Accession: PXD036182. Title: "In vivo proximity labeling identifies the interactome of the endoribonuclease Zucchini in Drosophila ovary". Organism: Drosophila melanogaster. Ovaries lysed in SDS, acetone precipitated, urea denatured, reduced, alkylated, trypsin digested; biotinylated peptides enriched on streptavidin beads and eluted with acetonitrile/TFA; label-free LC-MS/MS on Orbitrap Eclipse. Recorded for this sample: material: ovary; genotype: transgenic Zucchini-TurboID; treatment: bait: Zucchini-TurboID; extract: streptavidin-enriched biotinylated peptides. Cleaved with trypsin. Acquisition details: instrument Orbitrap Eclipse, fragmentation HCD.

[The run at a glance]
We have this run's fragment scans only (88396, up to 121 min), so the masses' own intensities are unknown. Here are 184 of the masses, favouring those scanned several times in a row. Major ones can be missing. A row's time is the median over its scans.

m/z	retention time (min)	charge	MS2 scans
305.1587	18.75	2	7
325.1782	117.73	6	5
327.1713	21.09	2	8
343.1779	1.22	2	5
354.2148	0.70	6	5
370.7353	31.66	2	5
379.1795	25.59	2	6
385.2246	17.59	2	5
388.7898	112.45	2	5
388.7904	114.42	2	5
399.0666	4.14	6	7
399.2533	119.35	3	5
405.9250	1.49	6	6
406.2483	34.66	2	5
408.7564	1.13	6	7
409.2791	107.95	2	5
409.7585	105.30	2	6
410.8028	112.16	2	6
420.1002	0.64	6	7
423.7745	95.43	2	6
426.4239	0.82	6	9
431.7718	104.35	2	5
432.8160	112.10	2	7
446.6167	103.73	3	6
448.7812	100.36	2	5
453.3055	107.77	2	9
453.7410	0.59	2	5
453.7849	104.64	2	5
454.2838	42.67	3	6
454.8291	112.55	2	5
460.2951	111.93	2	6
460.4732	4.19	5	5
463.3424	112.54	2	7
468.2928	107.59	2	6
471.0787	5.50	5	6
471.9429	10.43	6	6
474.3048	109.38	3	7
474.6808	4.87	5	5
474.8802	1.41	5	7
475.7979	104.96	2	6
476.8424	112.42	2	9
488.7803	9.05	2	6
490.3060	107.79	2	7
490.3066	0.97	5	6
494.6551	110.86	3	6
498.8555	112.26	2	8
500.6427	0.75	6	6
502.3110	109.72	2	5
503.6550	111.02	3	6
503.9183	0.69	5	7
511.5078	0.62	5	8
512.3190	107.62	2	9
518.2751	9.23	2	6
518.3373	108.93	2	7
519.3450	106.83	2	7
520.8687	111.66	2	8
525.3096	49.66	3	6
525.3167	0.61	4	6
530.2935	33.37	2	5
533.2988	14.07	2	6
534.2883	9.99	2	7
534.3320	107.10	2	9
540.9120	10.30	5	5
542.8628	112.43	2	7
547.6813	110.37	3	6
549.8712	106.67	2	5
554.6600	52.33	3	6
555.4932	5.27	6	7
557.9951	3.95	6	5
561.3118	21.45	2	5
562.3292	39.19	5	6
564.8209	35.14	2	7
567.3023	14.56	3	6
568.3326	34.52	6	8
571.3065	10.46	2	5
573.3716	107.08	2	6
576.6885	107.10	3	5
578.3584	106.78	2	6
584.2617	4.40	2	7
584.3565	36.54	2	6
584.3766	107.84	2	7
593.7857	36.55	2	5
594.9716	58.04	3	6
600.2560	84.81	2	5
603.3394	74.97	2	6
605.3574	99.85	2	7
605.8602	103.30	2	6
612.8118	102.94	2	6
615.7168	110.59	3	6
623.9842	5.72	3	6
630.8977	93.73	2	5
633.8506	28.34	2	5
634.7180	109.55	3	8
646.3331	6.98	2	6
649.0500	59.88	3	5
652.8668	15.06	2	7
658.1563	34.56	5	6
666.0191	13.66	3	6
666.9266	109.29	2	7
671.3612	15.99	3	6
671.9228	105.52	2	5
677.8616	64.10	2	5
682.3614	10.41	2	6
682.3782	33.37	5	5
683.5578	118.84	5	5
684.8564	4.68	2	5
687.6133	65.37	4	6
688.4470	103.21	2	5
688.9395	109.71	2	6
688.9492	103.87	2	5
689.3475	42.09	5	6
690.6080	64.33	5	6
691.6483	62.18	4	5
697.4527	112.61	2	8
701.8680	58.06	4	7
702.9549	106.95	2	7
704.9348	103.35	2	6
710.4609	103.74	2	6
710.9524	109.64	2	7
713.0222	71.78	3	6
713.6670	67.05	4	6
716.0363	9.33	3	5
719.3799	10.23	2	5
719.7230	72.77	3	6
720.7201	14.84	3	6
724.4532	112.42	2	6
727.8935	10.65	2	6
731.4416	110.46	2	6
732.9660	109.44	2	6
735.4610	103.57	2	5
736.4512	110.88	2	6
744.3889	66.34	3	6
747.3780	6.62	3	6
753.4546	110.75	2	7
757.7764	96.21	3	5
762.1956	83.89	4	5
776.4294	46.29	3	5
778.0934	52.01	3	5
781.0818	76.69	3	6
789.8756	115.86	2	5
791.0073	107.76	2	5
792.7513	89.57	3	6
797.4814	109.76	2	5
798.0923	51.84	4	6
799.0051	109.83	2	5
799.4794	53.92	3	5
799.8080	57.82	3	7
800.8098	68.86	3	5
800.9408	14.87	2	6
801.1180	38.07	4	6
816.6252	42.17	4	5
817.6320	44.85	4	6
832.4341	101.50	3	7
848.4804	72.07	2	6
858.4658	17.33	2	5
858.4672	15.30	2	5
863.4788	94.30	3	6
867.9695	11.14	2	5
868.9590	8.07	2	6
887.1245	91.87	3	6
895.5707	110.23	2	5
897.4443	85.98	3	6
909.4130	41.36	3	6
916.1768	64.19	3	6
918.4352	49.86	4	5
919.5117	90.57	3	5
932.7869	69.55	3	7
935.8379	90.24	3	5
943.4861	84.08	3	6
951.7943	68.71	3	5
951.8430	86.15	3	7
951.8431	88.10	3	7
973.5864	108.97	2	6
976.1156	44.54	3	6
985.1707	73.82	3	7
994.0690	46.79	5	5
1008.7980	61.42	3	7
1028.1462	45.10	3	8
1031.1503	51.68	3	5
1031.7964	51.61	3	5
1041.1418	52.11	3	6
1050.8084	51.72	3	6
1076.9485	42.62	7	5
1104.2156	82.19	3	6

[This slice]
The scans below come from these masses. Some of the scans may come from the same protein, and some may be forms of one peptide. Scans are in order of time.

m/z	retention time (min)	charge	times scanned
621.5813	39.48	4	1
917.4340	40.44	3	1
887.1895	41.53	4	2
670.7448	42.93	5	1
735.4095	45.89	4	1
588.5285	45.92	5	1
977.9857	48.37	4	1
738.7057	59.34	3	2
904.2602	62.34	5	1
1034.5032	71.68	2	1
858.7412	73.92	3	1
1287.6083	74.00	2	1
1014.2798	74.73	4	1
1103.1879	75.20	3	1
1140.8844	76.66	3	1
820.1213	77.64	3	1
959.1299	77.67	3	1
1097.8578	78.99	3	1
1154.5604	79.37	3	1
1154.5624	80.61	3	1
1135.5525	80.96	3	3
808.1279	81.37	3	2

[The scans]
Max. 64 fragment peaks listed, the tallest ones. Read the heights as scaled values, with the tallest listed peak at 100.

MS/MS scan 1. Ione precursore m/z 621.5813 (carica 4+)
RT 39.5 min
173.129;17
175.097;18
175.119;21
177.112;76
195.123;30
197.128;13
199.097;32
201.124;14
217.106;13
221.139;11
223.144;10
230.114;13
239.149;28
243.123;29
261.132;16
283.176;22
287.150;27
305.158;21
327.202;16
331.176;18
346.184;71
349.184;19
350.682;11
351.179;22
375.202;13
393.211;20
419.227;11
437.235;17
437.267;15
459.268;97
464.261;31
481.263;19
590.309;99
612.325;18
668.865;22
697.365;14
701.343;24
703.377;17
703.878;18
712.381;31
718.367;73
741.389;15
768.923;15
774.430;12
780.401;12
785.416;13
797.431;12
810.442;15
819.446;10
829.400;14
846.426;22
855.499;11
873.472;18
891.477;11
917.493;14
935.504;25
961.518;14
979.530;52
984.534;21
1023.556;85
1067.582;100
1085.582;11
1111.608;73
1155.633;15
What it could be: {"GGVHITTNKSEVLSLTQQMIGNR": 0.99}
Annotation: y1 = 175.119, y3 = 346.184, b4 = 351.179, y4 = 459.268, b5 = 464.261, y5 = 590.309, b12(2+) = 612.325, b13(2+) = 668.865, y6-NH3 = 701.343, b14-H2O(2+) = 703.377, b14-H2O(2+) iso1 = 703.878, b14(2+) = 712.381, y6 = 718.367, b15(2+) = 768.923, b8 = 780.401, b16-H2O(2+) = 810.442, b16(2+) = 819.446, y7-NH3 = 829.400, y7 = 846.426, b9-NH3 = 891.477

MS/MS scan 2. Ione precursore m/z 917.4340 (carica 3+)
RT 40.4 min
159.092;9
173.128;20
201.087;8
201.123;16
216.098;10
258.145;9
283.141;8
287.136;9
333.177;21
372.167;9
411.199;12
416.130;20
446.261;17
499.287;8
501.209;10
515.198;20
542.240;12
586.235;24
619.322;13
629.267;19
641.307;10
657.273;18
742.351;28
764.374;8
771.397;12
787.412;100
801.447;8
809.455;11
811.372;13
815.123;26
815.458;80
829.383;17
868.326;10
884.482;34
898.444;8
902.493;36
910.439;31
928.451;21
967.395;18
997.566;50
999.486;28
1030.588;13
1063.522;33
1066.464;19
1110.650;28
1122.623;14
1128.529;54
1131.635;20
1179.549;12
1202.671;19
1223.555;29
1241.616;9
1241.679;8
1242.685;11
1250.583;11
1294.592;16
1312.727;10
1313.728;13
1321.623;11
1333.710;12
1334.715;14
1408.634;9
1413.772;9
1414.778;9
What it could be: {"AYHEQLSVAEITNAC[Carbamidomethyl]FEPANQMVK": 0.99}
Annotation: SVA internal = 258.145, PAN internal = 283.141, TNA internal = 287.136, b3 = 372.167, PANQ internal = 411.199, b4 = 501.209, PANQM internal = 542.240, y5 = 619.322, b5 = 629.267, PANQMV internal = 641.307, b6 = 742.351, b14(2+) = 764.374, y7 = 787.412, b7-H2O = 811.372, b7 = 829.383, y8-H2O = 898.444, b8-H2O = 910.439, b8 = 928.451, b9 = 999.486, y9 = 1063.522, b10 = 1128.529, y10 = 1223.555, b11 = 1241.616, y11 = 1294.592, y12 = 1408.634

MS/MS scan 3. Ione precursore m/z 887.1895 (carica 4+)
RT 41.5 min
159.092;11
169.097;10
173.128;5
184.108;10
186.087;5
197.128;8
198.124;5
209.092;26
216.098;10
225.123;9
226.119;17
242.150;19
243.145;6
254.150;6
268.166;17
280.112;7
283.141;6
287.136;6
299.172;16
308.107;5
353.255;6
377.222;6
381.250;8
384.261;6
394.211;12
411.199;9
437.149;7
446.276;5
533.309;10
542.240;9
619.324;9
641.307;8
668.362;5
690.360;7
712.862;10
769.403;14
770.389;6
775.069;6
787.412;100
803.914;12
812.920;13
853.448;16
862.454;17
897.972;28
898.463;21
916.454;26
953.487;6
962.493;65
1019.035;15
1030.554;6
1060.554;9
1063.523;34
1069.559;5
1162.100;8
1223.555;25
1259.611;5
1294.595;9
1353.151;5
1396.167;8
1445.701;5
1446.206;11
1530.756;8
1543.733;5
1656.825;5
Relative to scan 2, this peptide measures about 795.45 Da heavier. Recurring here: that scan's y5, y7, y9, y10 and y11. Moved by the same mass, divided by the ion's charge: that scan's b14(2+) to 1162.100 (b22(2+) here).
What it could be: {"APVISAEKAYHEQLSVAEITNAC[Carbamidomethyl]FEPANQMVK": 0.99}
Annotation: b2 = 169.097, NA internal = 186.087, PV internal = 197.128, TN internal = 216.098, QL internal = 242.150, b3 = 268.166, C[Carbamidomethyl]F-CO internal = 280.112, PAN internal = 283.141, TNA internal = 287.136, C[Carbamidomethyl]F internal = 308.107, a4 = 353.255, y3 = 377.222, b4 = 381.250, y7(2+) = 394.211, PANQ internal = 411.199, C[Carbamidomethyl]FE internal = 437.149, PANQM internal = 542.240, y5 = 619.324, PANQMV internal = 641.307, b7 = 668.362, y6 = 690.360, b13(2+) = 712.862, b14(2+) = 769.403, y7-NH3 = 770.389, b22(3+) = 775.069, y7 = 787.412, b15-H2O(2+) = 803.914, b15(2+) = 812.920, b16-H2O(2+) = 853.448, b16(2+) = 862.454, b17(2+) = 897.972, y8 = 916.454, b18-H2O(2+) = 953.487, b18(2+) = 962.493, b19(2+) = 1019.035, b10 = 1030.554, b20-H2O(2+) = 1060.554, y9 = 1063.523, b20(2+) = 1069.559, b22(2+) = 1162.100, y10 = 1223.555, y11 = 1294.595

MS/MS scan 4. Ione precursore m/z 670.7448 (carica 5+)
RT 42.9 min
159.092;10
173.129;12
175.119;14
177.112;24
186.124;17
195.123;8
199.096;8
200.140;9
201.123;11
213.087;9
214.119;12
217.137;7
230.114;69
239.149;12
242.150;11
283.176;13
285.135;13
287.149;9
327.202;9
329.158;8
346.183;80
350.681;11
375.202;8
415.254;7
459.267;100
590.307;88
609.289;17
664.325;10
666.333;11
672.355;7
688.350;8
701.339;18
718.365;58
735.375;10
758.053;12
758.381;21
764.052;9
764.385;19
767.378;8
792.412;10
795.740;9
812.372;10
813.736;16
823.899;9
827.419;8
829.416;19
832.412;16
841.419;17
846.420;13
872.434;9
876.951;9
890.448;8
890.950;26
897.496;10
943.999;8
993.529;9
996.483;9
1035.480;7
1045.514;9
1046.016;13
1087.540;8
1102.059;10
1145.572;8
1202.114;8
Against scan 1, the neutral mass is about 866.39 Da heavier. Recurring here: scan 1's y1, y3, y4, y5, y6 and y7. Shifted by that mass, divided by the ion's charge: scan 1's b12(2+) to 1045.514 (b20(2+) here), b13(2+) to 1102.059 (b21(2+) here), b14(2+) to 1145.572 (b22(2+) here), b15(2+) to 1202.114 (b23(2+) here).
What it could be: {"GTFDNGFKGGVHITTNKSEVLSLTQQMIGNR": 0.90}
Annotation: LS-CO internal = 173.129, y1 = 175.119, KG internal = 186.124, LS internal = 201.123, GGV internal = 214.119, TQ internal = 230.114, y3-NH3 = 329.158, y3 = 346.183, LSLT internal = 415.254, y4 = 459.267, y5 = 590.307, b12(2+) = 609.289, b19(3+) = 664.325, y6-NH3 = 701.339, y6 = 718.365, b22(3+) = 764.052, b22(3+) iso1 = 764.385, b16(2+) = 823.899, y7 = 846.420, b20(2+) = 1045.514, b20(2+) iso1 = 1046.016, b21(2+) = 1102.059, b22(2+) = 1145.572, b23(2+) = 1202.114

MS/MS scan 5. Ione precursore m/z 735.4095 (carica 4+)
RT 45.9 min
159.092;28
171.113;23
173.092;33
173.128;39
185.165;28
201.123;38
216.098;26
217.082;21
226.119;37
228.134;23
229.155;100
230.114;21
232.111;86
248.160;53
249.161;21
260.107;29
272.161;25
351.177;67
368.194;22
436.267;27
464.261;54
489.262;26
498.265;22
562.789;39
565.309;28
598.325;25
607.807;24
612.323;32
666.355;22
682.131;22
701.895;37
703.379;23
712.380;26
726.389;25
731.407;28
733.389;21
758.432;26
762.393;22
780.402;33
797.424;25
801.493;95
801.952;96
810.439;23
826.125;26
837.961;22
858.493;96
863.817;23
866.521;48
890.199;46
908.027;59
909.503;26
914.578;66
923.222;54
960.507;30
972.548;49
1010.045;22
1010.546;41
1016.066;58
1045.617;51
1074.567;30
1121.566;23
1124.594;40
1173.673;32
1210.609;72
Against scan 1, this peptide measures about 455.31 Da heavier. The peaks in common include scan 1's b4, b5, b8, b12(2+) and b14(2+). Moved by the same mass: scan 1's y3 to 801.493 (y7 here), y4 to 914.578 (y8 here), y5 to 1045.617 (y9 here), y6 to 1173.673 (y10 here).
What it could be: {"GGVHITTNKSEVLSLTQQMIGNRLITK": 0.99}
Annotation: IG internal = 171.113, LS-CO internal = 173.128, LS internal = 201.123, TN internal = 216.098, SE internal = 217.082, y4-NH3(2+) = 229.155, TQ internal = 230.114, QM-CO internal = 232.111, y2 = 248.160, QM internal = 260.107, b4 = 351.177, a5 = 436.267, b5 = 464.261, b10-H2O(2+) = 489.262, b10(2+) = 498.265, b11(2+) = 562.789, b6 = 565.309, b12(2+) = 612.323, b7 = 666.355, y24(4+) = 682.131, y12(2+) = 701.895, b14-H2O(2+) = 703.379, b14(2+) = 712.380, y13(2+) = 758.432, b8-H2O = 762.393, b8 = 780.402, y7 = 801.493, y14(2+) = 801.952, b16-H2O(2+) = 810.439, y15(2+) = 858.493, y16(2+) = 908.027, y8 = 914.578, y17(2+) = 972.548, y18(2+) = 1016.066, y9 = 1045.617, y10 = 1173.673

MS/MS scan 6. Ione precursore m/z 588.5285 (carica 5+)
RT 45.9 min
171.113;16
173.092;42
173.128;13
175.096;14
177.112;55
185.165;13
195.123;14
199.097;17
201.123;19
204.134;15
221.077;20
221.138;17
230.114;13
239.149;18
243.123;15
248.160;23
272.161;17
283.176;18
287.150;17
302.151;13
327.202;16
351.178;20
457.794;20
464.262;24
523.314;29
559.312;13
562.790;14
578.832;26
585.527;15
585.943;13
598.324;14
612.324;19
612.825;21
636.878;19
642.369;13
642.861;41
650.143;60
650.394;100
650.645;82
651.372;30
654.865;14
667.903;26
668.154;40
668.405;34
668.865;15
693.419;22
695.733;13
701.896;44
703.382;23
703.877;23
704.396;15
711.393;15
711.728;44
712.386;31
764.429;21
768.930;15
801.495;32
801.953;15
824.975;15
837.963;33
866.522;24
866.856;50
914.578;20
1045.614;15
The same neutral mass as scan 5, in a different charge state and at about the same time. The peaks in common include that scan's b12(2+), b14(2+), y2, y7, y8, y9, y12(2+) and y14(2+).
What it could be: {"GGVHITTNKSEVLSLTQQMIGNRLITK": 0.90}
Annotation: y2 = 248.160, MIG internal = 302.151, b4 = 351.178, y8(2+) = 457.794, b5 = 464.262, y9(2+) = 523.314, b11(2+) = 562.790, y10-NH3(2+) = 578.832, b12(2+) = 612.324, b12(2+) iso1 = 612.825, y11-H2O(2+) = 642.369, y11-NH3(2+) = 642.861, y11(2+) = 651.372, b13(2+) = 668.865, y12(2+) = 701.896, b14-H2O(2+) = 703.382, b14-H2O(2+) iso1 = 703.877, b14(2+) = 712.386, b15(2+) = 768.930, y7 = 801.495, y14(2+) = 801.953, y8 = 914.578, y9 = 1045.614

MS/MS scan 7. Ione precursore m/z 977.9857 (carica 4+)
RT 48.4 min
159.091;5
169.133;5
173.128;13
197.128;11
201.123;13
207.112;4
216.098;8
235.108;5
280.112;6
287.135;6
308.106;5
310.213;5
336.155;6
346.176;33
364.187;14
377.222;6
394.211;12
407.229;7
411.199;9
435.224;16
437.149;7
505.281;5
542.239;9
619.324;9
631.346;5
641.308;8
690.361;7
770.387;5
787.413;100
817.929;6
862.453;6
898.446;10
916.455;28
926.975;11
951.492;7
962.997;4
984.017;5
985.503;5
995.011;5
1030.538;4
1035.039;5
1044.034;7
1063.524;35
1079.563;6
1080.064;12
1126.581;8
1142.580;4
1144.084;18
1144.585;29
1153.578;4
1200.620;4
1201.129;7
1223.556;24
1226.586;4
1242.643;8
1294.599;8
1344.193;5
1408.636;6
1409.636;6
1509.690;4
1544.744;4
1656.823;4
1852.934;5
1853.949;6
Against scan 3, the neutral mass is about 363.18 Da heavier. Shared peaks include scan 3's y5, y6, y7, y7(2+), y8, y9, y10 and y11. Shifted by that mass, divided by the ion's charge: scan 3's b3 to 631.346 (b6 here), b17(2+) to 1079.563 (b20(2+) here), b18(2+) to 1144.084 (b21(2+) here), b19(2+) to 1200.620 (b22(2+) here).
What it could be: {"VTYAPVISAEKAYHEQLSVAEITNAC[Carbamidomethyl]FEPANQMVK": 0.99}
Annotation: PV-CO internal = 169.133, a2 = 173.128, PV internal = 197.128, b2 = 201.123, YA-CO internal = 207.112, TN internal = 216.098, YA internal = 235.108, C[Carbamidomethyl]F-CO internal = 280.112, TNA internal = 287.135, C[Carbamidomethyl]F internal = 308.106, PVI internal = 310.213, TYA internal = 336.155, b3-H2O = 346.176, b3 = 364.187, y3 = 377.222, y7(2+) = 394.211, a4 = 407.229, PANQ internal = 411.199, b4 = 435.224, C[Carbamidomethyl]FE internal = 437.149, y4 = 505.281, PANQM internal = 542.239, y5 = 619.324, b6 = 631.346, PANQMV internal = 641.308, y6 = 690.361, y7-NH3 = 770.387, y7 = 787.413, y8-H2O = 898.446, y8 = 916.455, b18-H2O(2+) = 985.503, b19-H2O(2+) = 1035.039, y9 = 1063.524, b20(2+) = 1079.563, b20(2+) iso1 = 1080.064, b21(2+) = 1144.084, b21(2+) iso1 = 1144.585, b22(2+) = 1200.620, b22(2+) iso1 = 1201.129, y10 = 1223.556, b23-NH3(2+) = 1242.643, y11 = 1294.599, y12 = 1408.636, y12 iso1 = 1409.636, y13 = 1509.690

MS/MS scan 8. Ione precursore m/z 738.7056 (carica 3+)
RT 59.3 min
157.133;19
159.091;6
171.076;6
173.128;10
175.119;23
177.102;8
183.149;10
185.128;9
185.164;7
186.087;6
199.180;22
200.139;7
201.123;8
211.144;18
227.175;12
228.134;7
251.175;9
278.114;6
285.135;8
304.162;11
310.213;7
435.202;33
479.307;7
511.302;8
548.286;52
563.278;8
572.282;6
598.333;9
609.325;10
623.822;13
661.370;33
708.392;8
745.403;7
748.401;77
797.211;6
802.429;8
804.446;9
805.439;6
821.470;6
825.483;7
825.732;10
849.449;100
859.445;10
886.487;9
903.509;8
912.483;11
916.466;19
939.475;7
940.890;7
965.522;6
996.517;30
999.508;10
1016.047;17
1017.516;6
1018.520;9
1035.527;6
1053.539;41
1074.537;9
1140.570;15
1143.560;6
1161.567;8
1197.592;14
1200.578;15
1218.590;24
What it could be: {"LIFHSFGGGTGSGFTSLLMER": 0.99}
Annotation: SL-CO internal = 173.128, y1 = 175.119, a2 = 199.180, SL internal = 201.123, b2 = 227.175, FH internal = 285.135, y2 = 304.162, y3 = 435.202, b4 = 511.302, y4 = 548.286, b12-H2O(2+) = 572.282, b5 = 598.333, y5 = 661.370, b6 = 745.403, y6 = 748.401, b7 = 802.429, y7 = 849.449, b8 = 859.445, b9 = 916.466, y8 = 996.517, b10-H2O = 999.508, b10 = 1017.516, y9-H2O = 1035.527, y9 = 1053.539, b11 = 1074.537, y10 = 1140.570, b12-H2O = 1143.560, b12 = 1161.567, y11 = 1197.592, b13-H2O = 1200.578, b13 = 1218.590

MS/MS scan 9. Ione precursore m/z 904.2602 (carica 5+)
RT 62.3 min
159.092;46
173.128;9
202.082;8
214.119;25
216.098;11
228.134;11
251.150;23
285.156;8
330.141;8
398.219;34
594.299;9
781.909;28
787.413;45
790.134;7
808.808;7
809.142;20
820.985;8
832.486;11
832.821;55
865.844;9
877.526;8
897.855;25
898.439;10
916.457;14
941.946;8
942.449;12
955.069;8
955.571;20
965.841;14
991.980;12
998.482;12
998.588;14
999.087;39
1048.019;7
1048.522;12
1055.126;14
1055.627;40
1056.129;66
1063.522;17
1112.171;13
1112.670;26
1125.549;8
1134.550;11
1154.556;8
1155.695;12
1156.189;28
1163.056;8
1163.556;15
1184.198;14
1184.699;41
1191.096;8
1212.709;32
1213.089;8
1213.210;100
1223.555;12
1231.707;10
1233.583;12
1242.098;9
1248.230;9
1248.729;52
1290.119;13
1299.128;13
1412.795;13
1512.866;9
What it could be: {"IHFPLVTYAPVISAEKAYHEQLSVAEITNAC[Carbamidomethyl]FEPANQMVK picked at isotope +1": 0.60}
Annotation: b2 = 251.150, b3 = 398.219, y7 = 787.413, y8-H2O = 898.439, y8 = 916.457, y9 = 1063.522, y20(2+) = 1125.549, y10 = 1223.555

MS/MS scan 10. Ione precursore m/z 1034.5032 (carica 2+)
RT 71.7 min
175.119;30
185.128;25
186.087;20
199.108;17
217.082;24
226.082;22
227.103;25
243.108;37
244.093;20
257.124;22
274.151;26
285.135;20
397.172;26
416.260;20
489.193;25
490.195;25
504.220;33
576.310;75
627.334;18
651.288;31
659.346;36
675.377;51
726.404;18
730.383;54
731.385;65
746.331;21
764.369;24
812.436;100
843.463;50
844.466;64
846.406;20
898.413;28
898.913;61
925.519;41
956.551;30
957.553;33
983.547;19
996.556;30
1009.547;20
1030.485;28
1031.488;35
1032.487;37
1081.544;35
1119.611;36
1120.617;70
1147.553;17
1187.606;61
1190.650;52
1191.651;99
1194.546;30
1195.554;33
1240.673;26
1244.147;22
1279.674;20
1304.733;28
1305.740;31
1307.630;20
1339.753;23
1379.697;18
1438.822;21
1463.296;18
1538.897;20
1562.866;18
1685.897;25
What it could be: {"LADQC[Carbamidomethyl]TGLQGFLIFHSFGG": 0.90}
Annotation: b2 = 185.128, y5 = 504.220, y6 = 651.288, y7 = 764.369, y10 = 1081.544, y13 = 1379.697

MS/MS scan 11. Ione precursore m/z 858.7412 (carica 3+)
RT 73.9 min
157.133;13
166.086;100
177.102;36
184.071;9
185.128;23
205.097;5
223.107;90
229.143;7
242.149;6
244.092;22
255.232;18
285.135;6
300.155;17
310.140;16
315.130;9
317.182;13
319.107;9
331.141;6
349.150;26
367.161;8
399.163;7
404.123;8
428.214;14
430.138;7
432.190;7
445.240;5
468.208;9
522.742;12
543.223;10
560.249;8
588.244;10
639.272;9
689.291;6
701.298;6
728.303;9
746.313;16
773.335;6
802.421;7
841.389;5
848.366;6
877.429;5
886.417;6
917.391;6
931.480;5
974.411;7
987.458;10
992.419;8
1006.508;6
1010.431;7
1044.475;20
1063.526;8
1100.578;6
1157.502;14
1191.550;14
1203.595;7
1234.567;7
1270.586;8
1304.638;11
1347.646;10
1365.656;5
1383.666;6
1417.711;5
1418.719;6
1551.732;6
Compared with scan 10, this peptide measures about 506.21 Da heavier. The peaks in common include that scan's b2. Shifted by that mass: scan 10's y5 to 1010.431 (y11 here), y6 to 1157.502 (y12 here), y7 to 1270.586 (y13 here).
What it could be: {"LADQC[Carbamidomethyl]TGLQGFLIFHSFGGGTGSGF": 0.99}
Annotation: a2 = 157.133, y1 = 166.086, b2 = 185.128, y2-H2O = 205.097, y2 = 223.107, LQ internal = 242.149, DQ internal = 244.092, FH internal = 285.135, b3 = 300.155, y3 = 310.140, ADQ internal = 315.130, C[Carbamidomethyl]TG internal = 319.107, y4-H2O = 349.150, y4 = 367.161, DQC[Carbamidomethyl] internal = 404.123, b4 = 428.214, C[Carbamidomethyl]TGL internal = 432.190, y5 = 468.208, a5 = 560.249, b5 = 588.244, y8 = 639.272, b6 = 689.291, b7-H2O = 728.303, b7 = 746.313, b8-H2O = 841.389, b9 = 987.458, y11-H2O = 992.419, y11 = 1010.431, b10 = 1044.475, y12 = 1157.502, b11 = 1191.550, y13 = 1270.586, b12 = 1304.638, y14-H2O = 1365.656, y14 = 1383.666, b13 = 1417.711, b13 iso1 = 1418.719

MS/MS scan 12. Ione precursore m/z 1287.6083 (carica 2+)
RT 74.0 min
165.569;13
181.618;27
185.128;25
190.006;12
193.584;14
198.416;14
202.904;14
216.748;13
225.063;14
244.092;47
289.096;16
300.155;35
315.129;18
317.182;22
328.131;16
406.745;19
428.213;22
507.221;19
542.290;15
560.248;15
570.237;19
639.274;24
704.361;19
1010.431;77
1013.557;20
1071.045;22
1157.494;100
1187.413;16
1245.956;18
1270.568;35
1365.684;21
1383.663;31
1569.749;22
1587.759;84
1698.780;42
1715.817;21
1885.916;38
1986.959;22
Same neutral mass as scan 11, in a different charge state and at about the same time. The peaks in common include scan 11's b2, b3, b4, y8, y11, y12, y13 and y14.
What it could be: {"LADQC[Carbamidomethyl]TGLQGFLIFHSFGGGTGSGF": 0.99}
Annotation: b2 = 185.128, DQ internal = 244.092, QC[Carbamidomethyl] internal = 289.096, b3 = 300.155, ADQ internal = 315.129, b4 = 428.213, y6-H2O = 507.221, b5-H2O = 570.237, y8 = 639.274, y11 = 1010.431, y12 = 1157.494, y13 = 1270.568, y14 = 1383.663, y16-H2O = 1569.749, y16 = 1587.759, y17-NH3 = 1698.780, y17 = 1715.817, y19 = 1885.916, y20 = 1986.959

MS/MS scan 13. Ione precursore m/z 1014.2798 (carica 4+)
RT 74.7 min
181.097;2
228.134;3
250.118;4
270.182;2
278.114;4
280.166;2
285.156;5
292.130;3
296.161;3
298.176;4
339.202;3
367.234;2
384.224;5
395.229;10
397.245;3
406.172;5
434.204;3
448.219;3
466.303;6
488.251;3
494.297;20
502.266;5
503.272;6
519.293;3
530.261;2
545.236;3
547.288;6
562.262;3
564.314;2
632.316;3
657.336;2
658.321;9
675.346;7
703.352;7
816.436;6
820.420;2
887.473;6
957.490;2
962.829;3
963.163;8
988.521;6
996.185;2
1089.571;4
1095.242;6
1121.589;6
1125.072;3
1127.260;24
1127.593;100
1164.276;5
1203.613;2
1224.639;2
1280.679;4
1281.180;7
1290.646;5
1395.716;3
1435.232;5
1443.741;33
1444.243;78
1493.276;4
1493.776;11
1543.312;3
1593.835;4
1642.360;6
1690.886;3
What it could be: {"VGINYQPPTVVPGGDLAKVQRAVC[Carbamidomethyl]MLSNTTAIAEAWAR": 0.90}
Annotation: b3 = 270.182, PTV-H2O internal = 280.166, GIN internal = 285.156, PPT internal = 296.161, PTV internal = 298.176, b4 = 384.224, PPTV internal = 395.229, PTVV internal = 397.245, NYQ internal = 406.172, GINY internal = 448.219, PPTVV internal = 494.297, y4 = 503.272, a5 = 519.293, b5-NH3 = 530.261, b5 = 547.288, y5 = 632.316, b6-H2O = 657.336, b6-NH3 = 658.321, b6 = 675.346, y6 = 703.352, y7 = 816.436, y8 = 887.473, y27(3+) = 962.829, y27(3+) iso1 = 963.163, y9 = 988.521, y10 = 1089.571, y32(3+) = 1127.260, y11 = 1203.613, y23(2+) = 1280.679, y23(2+) iso1 = 1281.180, y12 = 1290.646, y27-NH3(2+) = 1435.232, y27(2+) = 1443.741, y27(2+) iso1 = 1444.243, y28(2+) = 1493.276, y28(2+) iso1 = 1493.776

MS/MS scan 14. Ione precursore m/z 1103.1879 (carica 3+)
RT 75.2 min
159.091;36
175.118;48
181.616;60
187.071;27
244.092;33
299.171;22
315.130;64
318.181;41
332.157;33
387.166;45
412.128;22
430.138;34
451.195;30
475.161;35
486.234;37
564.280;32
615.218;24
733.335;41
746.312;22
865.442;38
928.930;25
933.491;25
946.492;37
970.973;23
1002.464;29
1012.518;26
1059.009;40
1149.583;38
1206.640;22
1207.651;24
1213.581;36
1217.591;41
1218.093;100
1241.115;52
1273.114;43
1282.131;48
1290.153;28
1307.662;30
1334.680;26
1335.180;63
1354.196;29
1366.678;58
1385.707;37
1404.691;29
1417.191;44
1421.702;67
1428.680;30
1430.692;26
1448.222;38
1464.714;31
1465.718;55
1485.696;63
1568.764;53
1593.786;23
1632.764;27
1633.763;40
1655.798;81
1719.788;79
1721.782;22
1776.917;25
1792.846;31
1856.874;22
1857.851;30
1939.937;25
What it could be: {"ADQC[Carbamidomethyl]TGLQGFLIFHSFGGGTGSGFTSLLM[Oxidation]ER": 0.99}
Annotation: y1 = 175.118, b2 = 187.071, GLQ internal = 299.171, b3 = 315.130, GFL internal = 318.181, y3 = 451.195, b4 = 475.161, y4 = 564.280, b6-H2O = 615.218, b7 = 746.312, y7 = 865.442, y18(2+) = 928.930, y19(2+) = 1002.464, y8 = 1012.518, y20(2+) = 1059.009, y11-CH4SO = 1149.583, y11 = 1213.581, y23(2+) = 1217.591, y23(2+) iso1 = 1218.093, y24-NH3(2+) = 1273.114, y13-CH4SO = 1307.662, y26-CH4SO(2+) = 1334.680, y26-CH4SO(2+) iso1 = 1335.180, y26(2+) = 1366.678, y27(2+) = 1417.191, y15-CH4SO = 1421.702, y14 = 1428.680, y15 = 1485.696, y16-CH4SO = 1568.764, y16 = 1632.764, y16 iso1 = 1633.763, y17-CH4SO = 1655.798, y17 = 1719.788, y18-CH4SO = 1792.846, y18 = 1856.874, y19-CH4SO = 1939.937

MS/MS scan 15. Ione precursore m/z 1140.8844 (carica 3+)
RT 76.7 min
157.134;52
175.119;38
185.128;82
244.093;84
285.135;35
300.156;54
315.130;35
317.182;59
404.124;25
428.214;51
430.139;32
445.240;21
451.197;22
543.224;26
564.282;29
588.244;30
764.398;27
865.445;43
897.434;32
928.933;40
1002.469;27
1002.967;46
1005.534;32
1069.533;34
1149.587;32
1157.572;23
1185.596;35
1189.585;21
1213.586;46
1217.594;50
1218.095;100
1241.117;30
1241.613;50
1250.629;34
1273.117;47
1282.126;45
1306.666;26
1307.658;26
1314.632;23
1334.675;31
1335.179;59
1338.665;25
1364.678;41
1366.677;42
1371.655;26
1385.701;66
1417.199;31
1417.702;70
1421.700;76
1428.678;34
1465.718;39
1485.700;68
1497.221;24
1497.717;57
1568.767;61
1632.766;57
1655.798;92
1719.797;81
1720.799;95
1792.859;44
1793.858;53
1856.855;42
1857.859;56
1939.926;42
Relative to scan 14, this peptide measures about 113.09 Da heavier. Recurring here: that scan's y16, y17, y18, y18(2+), y19(2+), y23(2+), y26(2+) and y27(2+). Moved by the same mass: that scan's b2 to 300.156 (b3 here), b3 to 428.214 (b4 here), b4 to 588.244 (b5 here).
What it could be: {"LADQC[Carbamidomethyl]TGLQGFLIFHSFGGGTGSGFTSLLM[Oxidation]ER": 0.99}
Annotation: a2 = 157.134, y1 = 175.119, b2 = 185.128, DQ internal = 244.093, FH internal = 285.135, b3 = 300.156, ADQ internal = 315.130, DQC[Carbamidomethyl] internal = 404.124, b4 = 428.214, y3 = 451.197, y4 = 564.282, b5 = 588.244, y6 = 764.398, y7 = 865.445, y18(2+) = 928.933, y19(2+) = 1002.469, y19(2+) iso1 = 1002.967, y9-CH4SO = 1005.534, y9 = 1069.533, y11-CH4SO = 1149.587, y23-CH4SO(2+) = 1185.596, y11 = 1213.586, y23(2+) = 1217.594, y23(2+) iso1 = 1218.095, y12-CH4SO = 1250.629, y24-NH3(2+) = 1273.117, y13-CH4SO = 1307.658, y12 = 1314.632, y26-CH4SO(2+) = 1334.675, y26-CH4SO(2+) iso1 = 1335.179, y14-CH4SO = 1364.678, y26(2+) = 1366.677, y13 = 1371.655, y27(2+) = 1417.199, b13 = 1417.702, y15-CH4SO = 1421.700, y14 = 1428.678, y15 = 1485.700, y28(2+) = 1497.221, y28(2+) iso1 = 1497.717, y16-CH4SO = 1568.767, y16 = 1632.766, y17-CH4SO = 1655.798, y17 = 1719.797, y17 iso1 = 1720.799, y18-CH4SO = 1792.859, y18-CH4SO iso1 = 1793.858, y18 = 1856.855, y18 iso1 = 1857.859, y19-CH4SO = 1939.926

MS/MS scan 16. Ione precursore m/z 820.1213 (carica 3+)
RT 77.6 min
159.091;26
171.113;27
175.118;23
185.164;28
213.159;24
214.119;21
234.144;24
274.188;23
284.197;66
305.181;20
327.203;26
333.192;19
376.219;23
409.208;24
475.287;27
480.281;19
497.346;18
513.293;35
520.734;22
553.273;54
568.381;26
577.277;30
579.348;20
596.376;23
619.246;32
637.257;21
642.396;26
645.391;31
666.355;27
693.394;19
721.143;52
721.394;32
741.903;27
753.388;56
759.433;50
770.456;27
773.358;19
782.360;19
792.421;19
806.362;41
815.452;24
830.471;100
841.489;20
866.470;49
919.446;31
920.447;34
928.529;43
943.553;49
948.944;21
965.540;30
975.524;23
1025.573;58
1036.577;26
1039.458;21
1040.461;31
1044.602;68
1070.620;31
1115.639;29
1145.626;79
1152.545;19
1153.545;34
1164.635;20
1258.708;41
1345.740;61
What it could be: {"GILVNVFGGIVNC[Carbamidomethyl]ATIANGIVAASK": 0.99}
Annotation: b2 = 171.113, y2 = 234.144, b3 = 284.197, y3 = 305.181, LVN internal = 327.203, y4 = 376.219, y5 = 475.287, b5-NH3 = 480.281, a6 = 568.381, b6-NH3 = 579.348, b6 = 596.376, y7 = 645.391, y8 = 759.433, y9 = 830.471, y10 = 943.553, y11 = 1044.602, y12 = 1115.639
Probably co-isolated: SAHSIGLMWWLLAR, charge 2, m/z 820.94; its peaks: y1 = 175.118, b6 = 553.273, b7 = 666.355, y7 = 975.524, y9 = 1145.626, y10 = 1258.708, y11 = 1345.740

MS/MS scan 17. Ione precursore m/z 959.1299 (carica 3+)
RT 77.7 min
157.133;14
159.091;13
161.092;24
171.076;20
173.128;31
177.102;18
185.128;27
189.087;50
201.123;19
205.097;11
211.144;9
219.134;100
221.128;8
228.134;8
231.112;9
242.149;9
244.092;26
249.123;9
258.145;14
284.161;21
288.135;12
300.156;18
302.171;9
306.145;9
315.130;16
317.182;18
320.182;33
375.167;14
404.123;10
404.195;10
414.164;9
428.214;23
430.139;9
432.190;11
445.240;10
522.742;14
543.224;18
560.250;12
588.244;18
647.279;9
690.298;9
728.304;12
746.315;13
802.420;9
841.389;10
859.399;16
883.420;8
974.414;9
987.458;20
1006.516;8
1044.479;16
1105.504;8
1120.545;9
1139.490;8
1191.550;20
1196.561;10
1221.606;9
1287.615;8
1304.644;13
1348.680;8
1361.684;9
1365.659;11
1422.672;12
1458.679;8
Relative to scan 12, this peptide measures about 301.17 Da heavier. The peaks in common include scan 12's b2, b3 and b4. Moved by the same mass: that scan's y12 to 1458.679 (y15 here).
What it could be: {"LADQC[Carbamidomethyl]TGLQGFLIFHSFGGGTGSGFTSL": 0.99}
Annotation: a2 = 157.133, TS-CO internal = 161.092, TS-H2O internal = 171.076, GF-CO internal = 177.102, b2 = 185.128, TS internal = 189.087, y2-H2O = 201.123, GF internal = 205.097, y2 = 219.134, FT-CO internal = 221.128, FT-H2O internal = 231.112, LQ internal = 242.149, DQ internal = 244.092, FT internal = 249.123, GFT-H2O internal = 288.135, b3 = 300.156, y3-H2O = 302.171, GFT internal = 306.145, ADQ internal = 315.130, y3 = 320.182, DQC[Carbamidomethyl] internal = 404.123, b4 = 428.214, C[Carbamidomethyl]TGL internal = 432.190, a5 = 560.250, b5 = 588.244, b7-H2O = 728.304, b7 = 746.315, b8-H2O = 841.389, b8 = 859.399, y10 = 883.420, b9 = 987.458, b10 = 1044.479, b11 = 1191.550, b24-NH3(2+) = 1196.561, b12-NH3 = 1287.615, b12 = 1304.644, y15 = 1458.679

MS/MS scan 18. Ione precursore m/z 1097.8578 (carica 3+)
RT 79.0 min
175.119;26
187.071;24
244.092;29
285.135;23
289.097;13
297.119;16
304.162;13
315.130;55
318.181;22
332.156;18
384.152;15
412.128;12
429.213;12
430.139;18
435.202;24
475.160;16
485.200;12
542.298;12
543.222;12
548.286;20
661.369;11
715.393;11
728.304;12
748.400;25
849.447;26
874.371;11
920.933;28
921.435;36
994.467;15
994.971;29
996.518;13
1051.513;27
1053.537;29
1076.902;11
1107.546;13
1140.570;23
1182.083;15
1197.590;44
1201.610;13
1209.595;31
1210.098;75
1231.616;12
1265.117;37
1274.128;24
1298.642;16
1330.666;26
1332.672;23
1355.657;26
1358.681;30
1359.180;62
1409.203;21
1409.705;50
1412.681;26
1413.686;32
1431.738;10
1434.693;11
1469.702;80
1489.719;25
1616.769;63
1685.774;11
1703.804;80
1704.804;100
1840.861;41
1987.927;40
Compared with scan 14, this peptide measures about 15.99 Da lighter. Recurring here: scan 14's b2, b3, b4 and y1. Moved by the same mass: that scan's y3 to 435.202, y4 to 548.286, y7 to 849.447, y8 to 996.518, y11 to 1197.590.
What it could be: {"ADQC[Carbamidomethyl]TGLQGFLIFHSFGGGTGSGFTSLLMER": 0.99}
Annotation: y1 = 175.119, b2 = 187.071, DQ internal = 244.092, FH internal = 285.135, QC[Carbamidomethyl] internal = 289.097, b3-H2O = 297.119, y2 = 304.162, b3 = 315.130, GFL internal = 318.181, y3 = 435.202, b4 = 475.160, y4 = 548.286, y5 = 661.369, b7-H2O = 728.304, y6 = 748.400, y7 = 849.447, b8 = 874.371, y18(2+) = 920.933, y18(2+) iso1 = 921.435, y19(2+) = 994.467, y19(2+) iso1 = 994.971, y8 = 996.518, y9 = 1053.537, y21(2+) = 1107.546, y10 = 1140.570, y11 = 1197.590, y23(2+) = 1209.595, y23(2+) iso1 = 1210.098, y24-NH3(2+) = 1265.117, y12 = 1298.642, y13 = 1355.657, y26(2+) = 1358.681, y26(2+) iso1 = 1359.180, y27(2+) = 1409.203, y27(2+) iso1 = 1409.705, y14 = 1412.681, y14 iso1 = 1413.686, y15 = 1469.702, y16 = 1616.769, y17 = 1703.804, y17 iso1 = 1704.804, y18 = 1840.861, y19 = 1987.927

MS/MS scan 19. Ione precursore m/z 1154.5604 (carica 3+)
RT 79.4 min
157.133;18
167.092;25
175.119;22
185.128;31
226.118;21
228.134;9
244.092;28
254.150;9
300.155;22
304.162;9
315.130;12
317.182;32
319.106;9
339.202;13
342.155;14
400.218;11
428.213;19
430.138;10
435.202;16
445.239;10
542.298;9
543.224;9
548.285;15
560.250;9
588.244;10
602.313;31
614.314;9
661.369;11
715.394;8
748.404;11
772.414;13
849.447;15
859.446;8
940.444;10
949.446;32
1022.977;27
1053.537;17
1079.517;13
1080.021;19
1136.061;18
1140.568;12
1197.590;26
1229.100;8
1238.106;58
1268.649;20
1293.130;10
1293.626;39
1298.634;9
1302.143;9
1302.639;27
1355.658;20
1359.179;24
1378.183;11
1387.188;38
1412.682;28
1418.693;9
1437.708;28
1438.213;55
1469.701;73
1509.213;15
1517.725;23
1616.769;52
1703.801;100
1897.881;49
Against scan 15, this peptide measures about 41.03 Da heavier. Recurring here: that scan's b2, b3, b4, b5 and y1. Moved by the same mass, divided by the ion's charge: that scan's y12 to 1355.658 (y13 here), y13 to 1412.682 (y14 here), y14 to 1469.701 (y15 here), y18 to 1897.881, y18(2+) to 949.446.
What it could be: {"LADQC[Carbamidomethyl]TGLQGFLIFH[Carbamidomethyl]SFGGGTGSGFTSLLMER": 0.90}
Annotation: a2 = 157.133, y1 = 175.119, b2 = 185.128, DQ internal = 244.092, b3 = 300.155, y2 = 304.162, ADQ internal = 315.130, C[Carbamidomethyl]TG internal = 319.106, FH[Carbamidomethyl] internal = 342.155, a4 = 400.218, b4 = 428.213, y3 = 435.202, y4 = 548.285, a5 = 560.250, b5 = 588.244, y5 = 661.369, y6 = 748.404, y7 = 849.447, y18-H2O(2+) = 940.444, y18(2+) = 949.446, y19(2+) = 1022.977, y9 = 1053.537, y20(2+) = 1079.517, y20(2+) iso1 = 1080.021, y21(2+) = 1136.061, y10 = 1140.568, y11 = 1197.590, y23-H2O(2+) = 1229.100, y23(2+) = 1238.106, y24-H2O(2+) = 1293.130, y24-NH3(2+) = 1293.626, y12 = 1298.634, y24(2+) = 1302.143, y13 = 1355.658, y26-H2O(2+) = 1378.183, y26(2+) = 1387.188, y14 = 1412.682, y27(2+) = 1437.708, y27(2+) iso1 = 1438.213, y15 = 1469.701, y28-NH3(2+) = 1509.213, y28(2+) = 1517.725, y16 = 1616.769, y17 = 1703.801, y18 = 1897.881

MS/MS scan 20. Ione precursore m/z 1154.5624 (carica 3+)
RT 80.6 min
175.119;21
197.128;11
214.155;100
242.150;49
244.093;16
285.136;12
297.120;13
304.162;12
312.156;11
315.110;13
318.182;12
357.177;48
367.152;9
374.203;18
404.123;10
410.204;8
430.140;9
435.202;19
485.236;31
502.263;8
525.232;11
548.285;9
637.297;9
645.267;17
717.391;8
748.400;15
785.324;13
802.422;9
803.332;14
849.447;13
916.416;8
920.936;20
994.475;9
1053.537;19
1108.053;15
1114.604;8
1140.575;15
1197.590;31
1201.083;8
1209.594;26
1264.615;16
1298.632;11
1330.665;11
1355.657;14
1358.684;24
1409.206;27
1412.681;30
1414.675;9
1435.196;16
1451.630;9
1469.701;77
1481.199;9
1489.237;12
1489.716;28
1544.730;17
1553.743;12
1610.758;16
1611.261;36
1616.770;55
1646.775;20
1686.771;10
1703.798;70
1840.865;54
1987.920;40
The same precursor as scan 19. A modification may sit on another residue here, which would move the fragments between the two sites. Shared peaks include that scan's y10, y11, y12, y13, y14, y15, y16 and y17.
What it could be: {"[Carbamidomethyl]-LADQC[Carbamidomethyl]TGLQGFLIFHSFGGGTGSGFTSLLMER": 0.70}
Annotation: y1 = 175.119, a2 = 214.155, b2 = 242.150, DQ internal = 244.093, FH internal = 285.136, y2 = 304.162, GFL internal = 318.182, b3 = 357.177, DQC[Carbamidomethyl] internal = 404.123, y3 = 435.202, b4 = 485.236, y4 = 548.285, b5 = 645.267, y6 = 748.400, b7-H2O = 785.324, b7 = 803.332, y7 = 849.447, b8 = 916.416, y18(2+) = 920.936, y19(2+) = 994.475, y9 = 1053.537, y10 = 1140.575, y11 = 1197.590, y23-NH3(2+) = 1201.083, y23(2+) = 1209.594, y24-H2O(2+) = 1264.615, y12 = 1298.632, y13 = 1355.657, y26(2+) = 1358.684, y27(2+) = 1409.206, y14 = 1412.681, y15 = 1469.701, y28(2+) = 1489.237, y29-NH3(2+) = 1544.730, y30(2+) = 1610.758, y30(2+) iso1 = 1611.261, y16 = 1616.770, y17-NH3 = 1686.771, y17 = 1703.798, y18 = 1840.865, y19 = 1987.920

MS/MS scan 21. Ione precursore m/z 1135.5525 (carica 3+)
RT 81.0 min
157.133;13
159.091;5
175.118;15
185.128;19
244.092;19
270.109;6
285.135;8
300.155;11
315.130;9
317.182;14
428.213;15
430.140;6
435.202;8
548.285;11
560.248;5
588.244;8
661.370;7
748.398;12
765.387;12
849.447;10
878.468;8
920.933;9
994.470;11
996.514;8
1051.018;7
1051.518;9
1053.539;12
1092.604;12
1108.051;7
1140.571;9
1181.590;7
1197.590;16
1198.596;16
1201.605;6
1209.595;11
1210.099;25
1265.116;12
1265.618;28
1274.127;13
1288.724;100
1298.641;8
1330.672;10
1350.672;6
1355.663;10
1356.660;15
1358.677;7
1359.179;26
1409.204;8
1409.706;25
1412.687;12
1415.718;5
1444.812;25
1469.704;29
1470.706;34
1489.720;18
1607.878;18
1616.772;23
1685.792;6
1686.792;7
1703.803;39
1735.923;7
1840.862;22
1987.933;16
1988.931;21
Relative to scan 19, the neutral mass is about 57.02 Da lighter. Shared peaks include that scan's y10, y11, y12, y13, y14, y15, y16 and y17. Moved by the same mass, divided by the ion's charge: scan 19's y18 to 1840.862, y18(2+) to 920.933, y19(2+) to 994.470, y20(2+) to 1051.018, y23(2+) to 1209.595.
What it could be: {"LADQC[Carbamidomethyl]TGLQGFLIFHSFGGGTGSGFTSLLMER": 0.99}
Annotation: a2 = 157.133, y1 = 175.118, b2 = 185.128, DQ internal = 244.092, FH internal = 285.135, b3 = 300.155, ADQ internal = 315.130, b4 = 428.213, y3 = 435.202, y4 = 548.285, a5 = 560.248, b5 = 588.244, y5 = 661.370, y6 = 748.398, y7 = 849.447, y18(2+) = 920.933, y19(2+) = 994.470, y8 = 996.514, y20(2+) = 1051.018, y20(2+) iso1 = 1051.518, y9 = 1053.539, y10 = 1140.571, y11 = 1197.590, y11 iso1 = 1198.596, y23(2+) = 1209.595, y23(2+) iso1 = 1210.099, y24-NH3(2+) = 1265.116, y24-NH3(2+) iso1 = 1265.618, y12 = 1298.641, y13 = 1355.663, y13 iso1 = 1356.660, y26(2+) = 1358.677, y27(2+) = 1409.204, y27(2+) iso1 = 1409.706, y14 = 1412.687, y15 = 1469.704, y15 iso1 = 1470.706, y16 = 1616.772, y17-H2O = 1685.792, y17-NH3 = 1686.792, y17 = 1703.803, y18 = 1840.862, y19 = 1987.933, y19 iso1 = 1988.931

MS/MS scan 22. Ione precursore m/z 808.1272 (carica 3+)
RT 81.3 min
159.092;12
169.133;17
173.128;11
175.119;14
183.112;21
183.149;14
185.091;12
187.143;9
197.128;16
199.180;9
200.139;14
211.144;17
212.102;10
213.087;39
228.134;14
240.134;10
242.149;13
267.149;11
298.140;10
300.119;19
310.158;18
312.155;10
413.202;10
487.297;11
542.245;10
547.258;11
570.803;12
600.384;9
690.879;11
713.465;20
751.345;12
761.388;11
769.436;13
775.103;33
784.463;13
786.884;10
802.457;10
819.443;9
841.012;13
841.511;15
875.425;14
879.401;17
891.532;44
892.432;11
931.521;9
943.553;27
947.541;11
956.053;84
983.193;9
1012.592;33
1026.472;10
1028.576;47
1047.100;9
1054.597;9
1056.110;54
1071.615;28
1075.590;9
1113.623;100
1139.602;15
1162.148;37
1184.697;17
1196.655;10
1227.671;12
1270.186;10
What it could be: {"VPDSLETLRVQIQTELLNVVR": 0.99}
Annotation: a2 = 169.133, y1 = 175.119, PD-CO internal = 185.091, b2 = 197.128, VQ-CO internal = 200.139, PD internal = 213.087, VQ internal = 228.134, QI internal = 242.149, PDS internal = 300.119, b3 = 312.155, PDSL internal = 413.202, y4 = 487.297, PDSLE internal = 542.245, y5 = 600.384, y6 = 713.465, y20(3+) = 775.103, y13(2+) = 784.463, precursor-NH3(3+) = 802.457, y14(2+) = 841.012, y14(2+) iso1 = 841.511, y15(2+) = 891.532, y8 = 943.553, y16-NH3(2+) = 947.541, y16(2+) = 956.053, y17(2+) = 1012.592, y18-H2O(2+) = 1047.100, y18(2+) = 1056.110, y9 = 1071.615, y19(2+) = 1113.623, y20(2+) = 1162.148, y10 = 1184.697

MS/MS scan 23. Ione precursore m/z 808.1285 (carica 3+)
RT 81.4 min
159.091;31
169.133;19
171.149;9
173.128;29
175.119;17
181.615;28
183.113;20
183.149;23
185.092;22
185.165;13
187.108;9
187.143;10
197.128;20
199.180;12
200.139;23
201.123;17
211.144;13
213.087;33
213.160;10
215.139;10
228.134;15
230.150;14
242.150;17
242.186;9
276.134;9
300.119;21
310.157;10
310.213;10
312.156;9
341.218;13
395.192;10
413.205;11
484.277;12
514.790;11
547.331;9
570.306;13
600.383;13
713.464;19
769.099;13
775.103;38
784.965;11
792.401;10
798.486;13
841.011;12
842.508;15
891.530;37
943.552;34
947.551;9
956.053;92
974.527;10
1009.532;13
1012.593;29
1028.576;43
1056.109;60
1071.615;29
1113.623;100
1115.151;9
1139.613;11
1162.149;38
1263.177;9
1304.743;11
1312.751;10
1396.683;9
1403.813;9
The same precursor as scan 22 and at about the same time. Shared peaks include scan 22's y14(2+), y15(2+), y16(2+), y17(2+), y18(2+), y19(2+), y20(2+) and y20(3+).
What it could be: {"VPDSLETLRVQIQTELLNVVR": 0.99}
Annotation: a2 = 169.133, SL-CO internal = 173.128, y1 = 175.119, SL-H2O internal = 183.113, PD-CO internal = 185.092, TL-CO internal = 187.143, b2 = 197.128, VQ-CO internal = 200.139, SL internal = 201.123, PD internal = 213.087, TL internal = 215.139, VQ internal = 228.134, QI internal = 242.150, PDS internal = 300.119, b3 = 312.156, VQI internal = 341.218, PDSL internal = 413.205, y5 = 600.383, y6 = 713.464, y20(3+) = 775.103, y14(2+) = 841.011, y7 = 842.508, y15(2+) = 891.530, y8 = 943.552, y16(2+) = 956.053, y17(2+) = 1012.593, y18(2+) = 1056.109, y9 = 1071.615, y19(2+) = 1113.623, y20(2+) = 1162.149, y11 = 1312.751

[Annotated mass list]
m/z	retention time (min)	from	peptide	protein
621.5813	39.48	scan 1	GGVHITTNKSEVLSLTQQMIGNR	ScsbetaG
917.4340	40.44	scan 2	AYHEQLSVAEITNAC[Carbamidomethyl]FEPANQMVK	alphaTub84D (or a close relative)
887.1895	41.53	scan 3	APVISAEKAYHEQLSVAEITNAC[Carbamidomethyl]FEPANQMVK	alphaTub84D (or a close relative)
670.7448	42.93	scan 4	GTFDNGFKGGVHITTNKSEVLSLTQQMIGNR	ScsbetaG
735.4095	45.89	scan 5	GGVHITTNKSEVLSLTQQMIGNRLITK	ScsbetaG
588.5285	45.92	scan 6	GGVHITTNKSEVLSLTQQMIGNRLITK	ScsbetaG
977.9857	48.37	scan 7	VTYAPVISAEKAYHEQLSVAEITNAC[Carbamidomethyl]FEPANQMVK	alphaTub84D (or a close relative)
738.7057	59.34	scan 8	LIFHSFGGGTGSGFTSLLMER	alphaTub84D (or a close relative)
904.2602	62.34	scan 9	IHFPLVTYAPVISAEKAYHEQLSVAEITNAC[Carbamidomethyl]FEPANQMVK picked at isotope +1 (uncertain)	alphaTub84D (or a close relative), if the peptide is right
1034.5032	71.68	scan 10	LADQC[Carbamidomethyl]TGLQGFLIFHSFGG	alphaTub84D (or a close relative)
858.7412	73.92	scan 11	LADQC[Carbamidomethyl]TGLQGFLIFHSFGGGTGSGF	alphaTub84D (or a close relative)
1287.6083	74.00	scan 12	LADQC[Carbamidomethyl]TGLQGFLIFHSFGGGTGSGF	alphaTub84D (or a close relative)
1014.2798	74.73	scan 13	VGINYQPPTVVPGGDLAKVQRAVC[Carbamidomethyl]MLSNTTAIAEAWAR	alphaTub84D (or a close relative)
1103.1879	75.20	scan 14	ADQC[Carbamidomethyl]TGLQGFLIFHSFGGGTGSGFTSLLM[Oxidation]ER	alphaTub84D (or a close relative)
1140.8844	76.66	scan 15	LADQC[Carbamidomethyl]TGLQGFLIFHSFGGGTGSGFTSLLM[Oxidation]ER	alphaTub84D (or a close relative)
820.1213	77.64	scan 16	GILVNVFGGIVNC[Carbamidomethyl]ATIANGIVAASK	ScsbetaG
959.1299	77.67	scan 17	LADQC[Carbamidomethyl]TGLQGFLIFHSFGGGTGSGFTSL	alphaTub84D (or a close relative)
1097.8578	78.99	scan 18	ADQC[Carbamidomethyl]TGLQGFLIFHSFGGGTGSGFTSLLMER	alphaTub84D (or a close relative)
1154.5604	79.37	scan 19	LADQC[Carbamidomethyl]TGLQGFLIFH[Carbamidomethyl]SFGGGTGSGFTSLLMER	alphaTub84D (or a close relative)
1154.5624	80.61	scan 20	[Carbamidomethyl]-LADQC[Carbamidomethyl]TGLQGFLIFHSFGGGTGSGFTSLLMER (uncertain)	alphaTub84D (or a close relative), if the peptide is right
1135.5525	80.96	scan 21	LADQC[Carbamidomethyl]TGLQGFLIFHSFGGGTGSGFTSLLMER	alphaTub84D (or a close relative)
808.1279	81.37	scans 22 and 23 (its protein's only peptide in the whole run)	VPDSLETLRVQIQTELLNVVR	Sec8 (rests on one peptide)

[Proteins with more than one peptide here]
- Scans 1, 4, 5, 6 and 16: 4 peptides of Succinate--CoA ligase [GDP-forming] subunit beta, mitochondrial (ScsbetaG, Q9V470). These scans cover residues 79-113 and 343-367 of its 416 residues.
- Scans 2, 3, 7, 8, 10, 11, 12, 13, 14, 15, 17, 18, 19 and 21: 10 peptides of Tubulin alpha-3 chain (alphaTub84D, P06605). These scans cover residues 125-156, 270-304 and 353-390 of its 450 residues. Each could also come from a close relative. Scans 9 and 20 may belong here too.